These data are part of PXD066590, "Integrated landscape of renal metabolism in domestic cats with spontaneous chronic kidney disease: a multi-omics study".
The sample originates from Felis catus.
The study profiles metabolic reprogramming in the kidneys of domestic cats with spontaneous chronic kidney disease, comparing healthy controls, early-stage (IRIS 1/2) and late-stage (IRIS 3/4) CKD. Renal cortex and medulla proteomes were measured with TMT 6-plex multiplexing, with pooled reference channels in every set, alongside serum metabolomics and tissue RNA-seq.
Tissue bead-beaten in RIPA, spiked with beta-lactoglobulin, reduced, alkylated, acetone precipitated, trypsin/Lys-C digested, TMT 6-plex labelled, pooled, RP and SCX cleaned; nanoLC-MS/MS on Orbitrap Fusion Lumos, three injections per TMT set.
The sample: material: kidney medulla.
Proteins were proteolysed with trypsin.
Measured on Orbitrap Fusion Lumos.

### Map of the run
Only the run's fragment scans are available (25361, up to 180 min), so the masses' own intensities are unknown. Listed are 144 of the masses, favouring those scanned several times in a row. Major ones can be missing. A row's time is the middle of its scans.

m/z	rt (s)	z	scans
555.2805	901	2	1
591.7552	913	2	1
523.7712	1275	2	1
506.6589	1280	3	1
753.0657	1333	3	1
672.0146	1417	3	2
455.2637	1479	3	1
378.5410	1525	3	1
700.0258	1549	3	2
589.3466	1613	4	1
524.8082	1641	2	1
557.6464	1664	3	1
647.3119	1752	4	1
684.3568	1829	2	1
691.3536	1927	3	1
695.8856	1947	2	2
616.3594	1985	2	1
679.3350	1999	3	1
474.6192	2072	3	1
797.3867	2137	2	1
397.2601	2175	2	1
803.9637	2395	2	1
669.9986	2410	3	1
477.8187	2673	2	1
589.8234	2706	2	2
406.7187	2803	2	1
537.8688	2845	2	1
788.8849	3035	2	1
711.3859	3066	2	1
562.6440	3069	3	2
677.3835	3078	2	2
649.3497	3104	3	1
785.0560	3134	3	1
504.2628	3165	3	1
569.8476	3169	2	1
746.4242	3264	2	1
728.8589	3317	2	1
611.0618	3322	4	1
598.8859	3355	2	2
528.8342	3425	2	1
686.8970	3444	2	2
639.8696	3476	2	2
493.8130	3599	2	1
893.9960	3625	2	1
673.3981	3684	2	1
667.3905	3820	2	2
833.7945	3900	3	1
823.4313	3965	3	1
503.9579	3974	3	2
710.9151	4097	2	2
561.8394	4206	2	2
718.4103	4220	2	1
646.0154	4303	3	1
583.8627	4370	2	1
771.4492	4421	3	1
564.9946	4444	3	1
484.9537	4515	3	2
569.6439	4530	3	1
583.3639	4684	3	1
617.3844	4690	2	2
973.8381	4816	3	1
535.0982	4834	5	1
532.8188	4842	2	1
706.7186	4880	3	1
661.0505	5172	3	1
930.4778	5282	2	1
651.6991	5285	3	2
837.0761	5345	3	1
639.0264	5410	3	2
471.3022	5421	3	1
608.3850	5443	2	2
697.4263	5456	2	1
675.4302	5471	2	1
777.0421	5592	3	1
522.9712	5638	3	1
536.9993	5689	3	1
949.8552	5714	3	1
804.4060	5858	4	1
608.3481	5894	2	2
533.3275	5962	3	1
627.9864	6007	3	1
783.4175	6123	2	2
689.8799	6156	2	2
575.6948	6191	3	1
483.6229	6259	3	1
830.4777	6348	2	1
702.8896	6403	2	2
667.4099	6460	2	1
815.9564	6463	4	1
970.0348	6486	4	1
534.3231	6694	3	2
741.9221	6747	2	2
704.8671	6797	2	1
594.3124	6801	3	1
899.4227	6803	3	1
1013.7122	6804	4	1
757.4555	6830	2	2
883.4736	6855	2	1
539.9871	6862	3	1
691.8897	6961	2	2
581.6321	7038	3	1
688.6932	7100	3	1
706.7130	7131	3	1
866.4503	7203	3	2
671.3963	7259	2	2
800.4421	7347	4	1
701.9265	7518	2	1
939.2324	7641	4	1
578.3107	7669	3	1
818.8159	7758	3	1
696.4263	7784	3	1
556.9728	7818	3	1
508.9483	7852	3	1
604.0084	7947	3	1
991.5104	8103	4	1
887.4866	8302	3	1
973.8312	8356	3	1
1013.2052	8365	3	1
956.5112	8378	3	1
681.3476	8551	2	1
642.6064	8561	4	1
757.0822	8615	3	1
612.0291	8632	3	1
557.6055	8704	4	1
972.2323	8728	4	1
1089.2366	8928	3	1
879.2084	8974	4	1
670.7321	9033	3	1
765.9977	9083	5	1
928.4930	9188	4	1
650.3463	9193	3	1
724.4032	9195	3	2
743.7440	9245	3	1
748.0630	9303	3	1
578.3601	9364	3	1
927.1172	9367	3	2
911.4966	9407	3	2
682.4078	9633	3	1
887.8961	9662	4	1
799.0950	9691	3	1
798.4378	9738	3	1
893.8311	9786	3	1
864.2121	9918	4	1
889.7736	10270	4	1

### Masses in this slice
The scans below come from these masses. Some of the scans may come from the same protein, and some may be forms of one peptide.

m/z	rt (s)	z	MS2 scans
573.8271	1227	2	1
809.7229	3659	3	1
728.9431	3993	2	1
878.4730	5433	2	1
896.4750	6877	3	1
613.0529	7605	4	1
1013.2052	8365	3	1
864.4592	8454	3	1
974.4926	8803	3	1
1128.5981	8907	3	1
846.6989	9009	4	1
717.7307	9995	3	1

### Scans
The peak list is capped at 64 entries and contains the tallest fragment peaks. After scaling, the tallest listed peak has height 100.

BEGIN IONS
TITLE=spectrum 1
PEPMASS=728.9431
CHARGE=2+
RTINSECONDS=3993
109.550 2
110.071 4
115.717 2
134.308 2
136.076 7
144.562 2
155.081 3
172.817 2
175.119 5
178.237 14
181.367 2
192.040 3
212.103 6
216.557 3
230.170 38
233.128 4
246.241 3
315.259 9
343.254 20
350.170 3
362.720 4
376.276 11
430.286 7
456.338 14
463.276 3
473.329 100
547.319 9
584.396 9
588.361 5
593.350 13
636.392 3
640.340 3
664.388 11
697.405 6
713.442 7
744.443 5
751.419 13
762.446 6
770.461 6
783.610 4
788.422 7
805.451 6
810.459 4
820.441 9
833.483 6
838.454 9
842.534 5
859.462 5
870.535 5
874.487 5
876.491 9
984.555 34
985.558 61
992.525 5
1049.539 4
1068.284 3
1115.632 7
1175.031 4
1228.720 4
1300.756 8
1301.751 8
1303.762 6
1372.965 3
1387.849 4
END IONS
Peak labels: intact tag (230.170); a1+ (315.259); b1+ (343.254); y1+ (376.276); b2+ (456.338); y2+ (473.329); b3+ (584.396); y3+ (588.361); b4+ (713.442); y5+ (744.443); b5+ (770.461); b7+ (984.555)
Candidates:
1. (tmt)-ILQEGVDPK(tmt) | near certain

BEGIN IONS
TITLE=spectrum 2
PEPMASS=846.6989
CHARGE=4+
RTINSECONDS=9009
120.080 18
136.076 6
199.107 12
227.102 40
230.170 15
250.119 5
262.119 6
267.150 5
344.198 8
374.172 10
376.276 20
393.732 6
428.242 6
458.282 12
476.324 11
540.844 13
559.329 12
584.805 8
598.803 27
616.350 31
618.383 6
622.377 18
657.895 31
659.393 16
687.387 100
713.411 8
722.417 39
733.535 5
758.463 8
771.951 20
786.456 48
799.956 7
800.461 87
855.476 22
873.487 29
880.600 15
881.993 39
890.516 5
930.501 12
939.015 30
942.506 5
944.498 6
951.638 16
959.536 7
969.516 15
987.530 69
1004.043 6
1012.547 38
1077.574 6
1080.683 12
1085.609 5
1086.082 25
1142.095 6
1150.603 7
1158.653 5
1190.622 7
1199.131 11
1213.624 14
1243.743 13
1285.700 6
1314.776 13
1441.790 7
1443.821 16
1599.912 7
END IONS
Peak labels: Imm-F (120.080); Imm-Y (136.076); int PE-CO (199.107); int PE (227.102); intact tag (230.170); int FN (262.119); int PEF (374.172); y1+ (376.276); b2+ (458.282); y4++ (476.324); y5++ (540.844); b3+ (559.329); b4+ (616.350); y6++ (622.377); y7++ (657.895); a5+ (659.393); b5+ (687.387); y8-H2O++ (713.411); y8++ (722.417); y2+ (733.535); a6+ (758.463); y9++ (771.951); b6+ (786.456); y10++ (800.461); b7-H2O+ (855.476); b7+ (873.487); y3+ (880.600); y11++ (881.993); y12-NH3++ (930.501); y12++ (939.015); y4+ (951.638); a8+ (959.536); b8-H2O+ (969.516); b8+ (987.530); y13-NH3++ (1004.043); y13++ (1012.547); y14-NH3++ (1077.574); y5+ (1080.683); y14++ (1086.082); y15-NH3++ (1142.095); y15++ (1150.603); y16-NH3++ (1190.622); y16++ (1199.131); b10+ (1213.624); y6+ (1243.743); y7+ (1314.776); y8+ (1443.821); y10+ (1599.912)
Candidates:
1. (tmt)-DITGAVSNPEFFNYGVEAYEAFK(tmt)K(tmt) | near certain

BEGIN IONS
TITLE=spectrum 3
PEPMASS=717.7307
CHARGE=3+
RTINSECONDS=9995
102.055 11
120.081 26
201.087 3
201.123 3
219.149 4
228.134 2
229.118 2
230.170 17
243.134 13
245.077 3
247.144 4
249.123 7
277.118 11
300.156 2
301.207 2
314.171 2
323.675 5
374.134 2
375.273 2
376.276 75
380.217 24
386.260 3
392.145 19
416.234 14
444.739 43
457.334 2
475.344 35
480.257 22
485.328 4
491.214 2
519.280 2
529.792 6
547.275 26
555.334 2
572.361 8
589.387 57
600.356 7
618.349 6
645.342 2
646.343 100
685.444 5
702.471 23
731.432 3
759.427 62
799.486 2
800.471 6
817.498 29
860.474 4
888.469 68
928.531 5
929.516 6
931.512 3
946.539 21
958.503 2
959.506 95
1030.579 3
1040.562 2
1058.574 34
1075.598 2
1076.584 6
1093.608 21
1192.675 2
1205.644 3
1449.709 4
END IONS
Peak labels: Imm-E (102.055); Imm-F (120.081); int EA (201.087); int DL-CO (201.123); int VF-CO (219.149); int LN (228.134); int DL (229.118); intact tag (230.170); int IE (243.134); int ED (245.077); int VF (247.144); int FE-CO (249.123); int FE (277.118); int EAV (300.156); b1+ (301.207); int IEA (314.171); int FED-H2O (374.134); y1+ (376.276); int FED (392.145); b2+ (416.234); y2-H2O+ (457.334); y2+ (475.344); int VFED (491.214); a3+ (519.280); b3+ (547.275); y3-NH3+ (572.361); y3+ (589.387); a4+ (618.349); b4+ (646.343); y4-NH3+ (685.444); y4+ (702.471); a5+ (731.432); b5+ (759.427); y5-H2O+ (799.486); y5-NH3+ (800.471); y5+ (817.498); a6+ (860.474); b6+ (888.469); y6-H2O+ (928.531); y6-NH3+ (929.516); a7+ (931.512); y6+ (946.539); b7+ (959.506); a8+ (1030.579); b8-H2O+ (1040.562); b8+ (1058.574); y7-H2O+ (1075.598); y7-NH3+ (1076.584); y7+ (1093.608); y8+ (1192.675); b9+ (1205.644); b11+ (1449.709)
Candidates:
1. (tmt)-ADMVIEAVFEDLNVK(tmt) | near certain

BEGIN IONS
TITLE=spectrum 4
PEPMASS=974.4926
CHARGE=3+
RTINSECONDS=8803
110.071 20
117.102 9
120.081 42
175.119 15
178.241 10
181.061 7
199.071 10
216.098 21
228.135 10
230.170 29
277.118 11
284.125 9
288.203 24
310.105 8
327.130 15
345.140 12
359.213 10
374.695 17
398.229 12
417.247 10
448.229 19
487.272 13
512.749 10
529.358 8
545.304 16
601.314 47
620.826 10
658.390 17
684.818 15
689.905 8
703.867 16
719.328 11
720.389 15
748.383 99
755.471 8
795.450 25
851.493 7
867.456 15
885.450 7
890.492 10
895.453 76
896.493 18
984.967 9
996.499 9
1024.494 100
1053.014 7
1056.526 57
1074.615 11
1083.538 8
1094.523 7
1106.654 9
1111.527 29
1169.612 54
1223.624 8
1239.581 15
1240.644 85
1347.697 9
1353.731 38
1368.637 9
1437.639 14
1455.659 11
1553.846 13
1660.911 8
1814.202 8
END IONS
Peak labels: Imm-H (110.071); Imm-F (120.081); y1+ (175.119); int SQ (216.098); intact tag (230.170); int FE (277.118); y2+ (288.203); int ESQ-H2O (327.130); int ESQ (345.140); b1+ (359.213); y6++ (398.229); y3+ (417.247); b2+ (487.272); y4+ (545.304); b3+ (601.314); y10++ (620.826); y5+ (658.390); a4+ (720.389); b4+ (748.383); y6+ (795.450); a5+ (867.456); b5+ (895.453); y7+ (896.493); a6+ (996.499); b6+ (1024.494); y8+ (1056.526); a7+ (1083.538); b7+ (1111.527); y9+ (1169.612); y10-NH3+ (1223.624); b8+ (1239.581); y10+ (1240.644); y11+ (1353.731); b9+ (1368.637); b10-H2O+ (1437.639); b10+ (1455.659); y13+ (1553.846)
Candidates:
1. (tmt)-EQNFFESQESLIALC(cam)THLQELR | near certain

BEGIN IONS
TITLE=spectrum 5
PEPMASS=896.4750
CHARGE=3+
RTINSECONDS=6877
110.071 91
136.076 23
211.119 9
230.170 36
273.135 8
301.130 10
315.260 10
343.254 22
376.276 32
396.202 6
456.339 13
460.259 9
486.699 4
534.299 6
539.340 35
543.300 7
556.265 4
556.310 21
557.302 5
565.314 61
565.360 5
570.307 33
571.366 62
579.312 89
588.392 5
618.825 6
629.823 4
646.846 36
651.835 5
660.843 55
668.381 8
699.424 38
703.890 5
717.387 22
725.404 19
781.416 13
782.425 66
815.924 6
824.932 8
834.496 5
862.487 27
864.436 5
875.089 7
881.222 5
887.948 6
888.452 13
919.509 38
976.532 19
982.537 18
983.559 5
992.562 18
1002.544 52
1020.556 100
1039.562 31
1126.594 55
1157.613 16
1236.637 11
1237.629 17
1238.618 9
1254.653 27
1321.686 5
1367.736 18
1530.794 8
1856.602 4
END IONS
Peak labels: Imm-H (110.071); Imm-Y (136.076); intact tag (230.170); int HY-CO (273.135); int HY (301.130); a1+ (315.260); b1+ (343.254); y1+ (376.276); b2+ (456.339); y2+ (539.340); b8-H2O++ (570.307); b3+ (571.366); b8++ (579.312); y10-H2O++ (618.825); b9-H2O++ (651.835); b9++ (660.843); y3+ (668.381); b4+ (699.424); b10++ (717.387); y4+ (725.404); b11++ (781.416); y5+ (782.425); b12-H2O++ (815.924); b12++ (824.932); a5+ (834.496); b5+ (862.487); b14-H2O++ (887.948); b14-NH3++ (888.452); b6+ (919.509); y7+ (982.537); a7+ (992.562); b7-H2O+ (1002.544); b7+ (1020.556); y8+ (1039.562); y9+ (1126.594); b8+ (1157.613); y10-H2O+ (1236.637); y10-NH3+ (1237.629); y10+ (1254.653); y11+ (1367.736); y12+ (1530.794)
Candidates:
1. (tmt)-LIDQYGTHYLQSGSLGGEYK(tmt) | near certain

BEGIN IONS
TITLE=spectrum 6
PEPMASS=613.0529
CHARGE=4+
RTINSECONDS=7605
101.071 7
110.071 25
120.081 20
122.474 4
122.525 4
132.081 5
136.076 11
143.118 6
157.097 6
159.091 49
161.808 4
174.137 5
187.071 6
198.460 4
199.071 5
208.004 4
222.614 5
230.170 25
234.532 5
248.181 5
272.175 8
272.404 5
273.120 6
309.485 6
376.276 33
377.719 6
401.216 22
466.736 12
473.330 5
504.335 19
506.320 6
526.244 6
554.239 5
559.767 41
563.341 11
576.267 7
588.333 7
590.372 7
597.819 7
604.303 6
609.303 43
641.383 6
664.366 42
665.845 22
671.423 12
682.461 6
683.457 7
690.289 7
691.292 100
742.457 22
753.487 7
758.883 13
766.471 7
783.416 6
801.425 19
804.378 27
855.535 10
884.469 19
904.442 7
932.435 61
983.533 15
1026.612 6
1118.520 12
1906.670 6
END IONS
Peak labels: Imm-Q (101.071); Imm-H (110.071); int VG (157.097); Imm-W (159.091); int GE (187.071); intact tag (230.170); y1+ (376.276); y4++ (401.216); y5++ (466.736); y2+ (504.335); y7++ (559.767); b3+ (576.267); y8++ (609.303); y3+ (664.366); y9++ (665.845); b4+ (691.292); y10++ (758.883); y4-H2O+ (783.416); y4+ (801.425); b5+ (804.378); a6+ (904.442); b6+ (932.435); b7+ (1118.520)
Candidates:
1. (tmt)-C(cam)GEDLQWLVGEMHC(cam)QK(tmt) with an M+1 precursor | near certain

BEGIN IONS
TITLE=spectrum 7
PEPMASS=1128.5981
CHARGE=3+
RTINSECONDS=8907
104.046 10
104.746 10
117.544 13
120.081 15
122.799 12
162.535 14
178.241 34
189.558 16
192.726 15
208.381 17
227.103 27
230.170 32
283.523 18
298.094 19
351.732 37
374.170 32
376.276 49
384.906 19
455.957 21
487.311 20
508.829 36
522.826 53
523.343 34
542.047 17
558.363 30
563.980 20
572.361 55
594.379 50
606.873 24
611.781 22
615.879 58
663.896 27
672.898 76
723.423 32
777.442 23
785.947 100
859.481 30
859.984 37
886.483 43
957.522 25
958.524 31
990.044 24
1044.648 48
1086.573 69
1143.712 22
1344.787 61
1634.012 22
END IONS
Peak labels: Imm-F (120.081); int PE (227.103); intact tag (230.170); b2++ (351.732); int PEF (374.170); y1+ (376.276); b5++ (487.311); b6++ (522.826); y2+ (523.343); b7++ (572.361); y3+ (594.379); b8-H2O++ (606.873); b8++ (615.879); b9-H2O++ (663.896); b9++ (672.898); y4+ (723.423); b11-NH3++ (777.442); b11++ (785.947); b12++ (859.481); b12++ 13C (859.984); y5+ (886.483); y6+ (957.522); b14++ (990.044); b6+ (1044.648); y7+ (1086.573); b7+ (1143.712); b9+ (1344.787)
Candidates:
1. (tmt)-K(tmt)DITGAVSNPEFFNYGVEAYEAFK(tmt) | near certain

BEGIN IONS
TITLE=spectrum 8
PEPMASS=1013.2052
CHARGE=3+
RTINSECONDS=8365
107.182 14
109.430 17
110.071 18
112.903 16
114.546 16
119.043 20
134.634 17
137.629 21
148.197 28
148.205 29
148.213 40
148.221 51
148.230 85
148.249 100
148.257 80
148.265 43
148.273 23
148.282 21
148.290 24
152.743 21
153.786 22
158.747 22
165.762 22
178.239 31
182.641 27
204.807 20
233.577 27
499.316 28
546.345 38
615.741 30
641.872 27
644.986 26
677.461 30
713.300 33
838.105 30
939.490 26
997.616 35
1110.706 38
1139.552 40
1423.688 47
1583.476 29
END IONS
Peak labels: b8++ (499.316); b3+ (546.345); y5+ (713.300); b8+ (997.616); b9+ (1110.706); y9+ (1139.552); y13+ (1423.688)
Candidates:
1. STK(tmt)PIVAAISGSC(cam)LGGGLELAISC(cam)QYR | toss-up

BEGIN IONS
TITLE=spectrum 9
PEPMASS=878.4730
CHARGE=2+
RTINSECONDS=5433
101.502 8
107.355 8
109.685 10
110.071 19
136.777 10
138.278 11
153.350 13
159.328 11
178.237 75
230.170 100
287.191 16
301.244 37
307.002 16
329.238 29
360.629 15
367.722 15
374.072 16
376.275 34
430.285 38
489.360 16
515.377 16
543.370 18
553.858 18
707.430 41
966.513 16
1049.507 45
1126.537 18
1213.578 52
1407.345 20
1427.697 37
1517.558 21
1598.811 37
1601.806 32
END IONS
Peak labels: intact tag (230.170); a1+ (301.244); b1+ (329.238); y1+ (376.275); b2+ (430.285); y2+ (489.360); a3+ (515.377); b3+ (543.370); y4+ (707.430); y7+ (966.513); b8+ (1049.507); y8+ (1126.537); y9+ (1213.578); y11+ (1427.697)
Candidates:
1. (tmt)-VTISC(cam)SGDMSLK(tmt) | near certain

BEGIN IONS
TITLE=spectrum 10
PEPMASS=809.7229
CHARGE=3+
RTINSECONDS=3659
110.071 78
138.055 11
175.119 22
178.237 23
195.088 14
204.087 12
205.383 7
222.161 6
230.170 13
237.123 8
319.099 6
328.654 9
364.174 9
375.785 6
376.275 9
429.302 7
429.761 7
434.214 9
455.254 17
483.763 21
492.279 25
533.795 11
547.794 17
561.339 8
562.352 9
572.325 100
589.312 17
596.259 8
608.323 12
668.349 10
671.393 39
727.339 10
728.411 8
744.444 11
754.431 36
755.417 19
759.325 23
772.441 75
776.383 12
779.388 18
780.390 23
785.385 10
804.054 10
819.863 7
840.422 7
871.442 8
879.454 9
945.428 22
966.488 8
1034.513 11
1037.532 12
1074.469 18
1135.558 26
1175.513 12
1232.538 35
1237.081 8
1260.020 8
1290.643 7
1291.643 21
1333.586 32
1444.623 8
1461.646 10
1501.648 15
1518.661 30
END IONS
Peak labels: Imm-H (110.071); y1+ (175.119); int HG (195.088); intact tag (230.170); a3+ (429.302); b7++ (455.254); b8++ (483.763); b9++ (547.794); b4+ (572.325); b10-H2O++ (589.312); y4+ (596.259); b12-H2O++ (668.349); b5+ (671.393); a6+ (744.444); b6-H2O+ (754.431); y5+ (759.325); b6+ (772.441); b14-H2O++ (776.383); b14++ (785.385); precursor-NH3+++ (804.054); y7+ (945.428); y8+ (1074.469); y9+ (1175.513); y10+ (1232.538); y11+ (1333.586); y12-NH3+ (1444.623); y12+ (1461.646); y13-NH3+ (1501.648); y13+ (1518.661)
Candidates:
1. (tmt)-GGLDVTHGQTGTESVYC(cam)NFR | near certain

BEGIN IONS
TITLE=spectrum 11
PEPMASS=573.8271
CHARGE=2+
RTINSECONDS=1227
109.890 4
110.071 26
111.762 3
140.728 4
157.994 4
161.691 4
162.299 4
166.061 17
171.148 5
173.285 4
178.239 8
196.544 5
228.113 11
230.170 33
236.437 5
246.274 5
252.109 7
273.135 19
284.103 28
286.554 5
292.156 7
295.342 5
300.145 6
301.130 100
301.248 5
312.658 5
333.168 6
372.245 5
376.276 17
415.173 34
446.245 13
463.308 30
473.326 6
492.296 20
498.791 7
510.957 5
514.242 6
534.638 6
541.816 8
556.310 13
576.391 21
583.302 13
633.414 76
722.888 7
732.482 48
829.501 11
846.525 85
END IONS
Peak labels: Imm-H (110.071); intact tag (230.170); int HN (252.109); a2+ (273.135); b2+ (301.130); y1+ (376.276); b3+ (415.173); y2+ (463.308); y7++ (492.296); b4+ (514.242); y3+ (576.391); y4+ (633.414); y5+ (732.482); y6-NH3+ (829.501); y6+ (846.525)
Candidates:
1. YHNVGLSK(tmt) | near certain

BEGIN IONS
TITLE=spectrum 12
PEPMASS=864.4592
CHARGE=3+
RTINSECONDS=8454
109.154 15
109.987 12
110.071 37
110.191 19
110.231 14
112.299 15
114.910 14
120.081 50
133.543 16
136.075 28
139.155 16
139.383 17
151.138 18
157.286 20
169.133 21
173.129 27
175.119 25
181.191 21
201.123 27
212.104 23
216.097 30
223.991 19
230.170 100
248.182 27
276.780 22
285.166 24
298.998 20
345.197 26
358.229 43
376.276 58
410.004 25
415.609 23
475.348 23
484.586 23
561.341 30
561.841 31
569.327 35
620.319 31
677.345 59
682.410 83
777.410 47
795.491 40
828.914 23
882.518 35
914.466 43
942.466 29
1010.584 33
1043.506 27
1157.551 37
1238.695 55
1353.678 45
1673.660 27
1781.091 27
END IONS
Peak labels: Imm-H (110.071); y1+ (175.119); intact tag (230.170); b1+ (358.229); b3+ (569.327); y11++ (677.345); b4+ (682.410); y6+ (777.410); b5+ (795.491); b6+ (882.518); y7+ (914.466); b7+ (1010.584); y8+ (1043.506); y9+ (1157.551); b9+ (1238.695); y11+ (1353.678)
Candidates:
1. (tmt)-QPNIISQLDPVNEHMLNMIR | near certain

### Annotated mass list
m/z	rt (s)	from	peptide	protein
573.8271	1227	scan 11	YHNVGLSK(tmt)	HNRNPD
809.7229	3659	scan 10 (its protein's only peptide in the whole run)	(tmt)-GGLDVTHGQTGTESVYC(cam)NFR	RAP1GAP (rests on one peptide)
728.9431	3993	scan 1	(tmt)-ILQEGVDPK(tmt)	HADHA
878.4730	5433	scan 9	(tmt)-VTISC(cam)SGDMSLK(tmt)	Complement component C7 (A0ABI7YWA4)
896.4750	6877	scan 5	(tmt)-LIDQYGTHYLQSGSLGGEYK(tmt)	Complement component C7 (A0ABI7YWA4)
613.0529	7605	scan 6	(tmt)-C(cam)GEDLQWLVGEMHC(cam)QK(tmt) with an M+1 precursor	Complement component C7 (A0ABI7YWA4)
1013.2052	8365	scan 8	STK(tmt)PIVAAISGSC(cam)LGGGLELAISC(cam)QYR (uncertain)	HADHA, if the peptide is right
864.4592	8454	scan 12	(tmt)-QPNIISQLDPVNEHMLNMIR	DHX9
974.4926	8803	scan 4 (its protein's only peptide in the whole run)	(tmt)-EQNFFESQESLIALC(cam)THLQELR	ARMT1 (rests on one peptide)
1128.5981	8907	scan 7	(tmt)-K(tmt)DITGAVSNPEFFNYGVEAYEAFK(tmt)	NQO2
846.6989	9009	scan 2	(tmt)-DITGAVSNPEFFNYGVEAYEAFK(tmt)K(tmt)	NQO2
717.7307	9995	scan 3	(tmt)-ADMVIEAVFEDLNVK(tmt)	HADHA

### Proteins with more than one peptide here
- Scans 1 and 3: 2 peptides of enoyl-CoA hydratase (HADHA, A0ABI7XMS2). These scans cover residues 441-455 and 561-569 of its 791 residues. Scan 8 may belong here too.
- Scans 2 and 7: 2 peptides of N-ribosyldihydronicotinamide:quinone dehydrogenase 2 (NQO2, A0ABI7XSZ0). These scans cover residues 54-78 of its 231 residues.
- Scans 5, 6 and 9: 3 peptides of Complement component C7 (C7, A0ABI7YWA4). These scans cover residues 316-335, 663-678 and 705-716 of its 893 residues.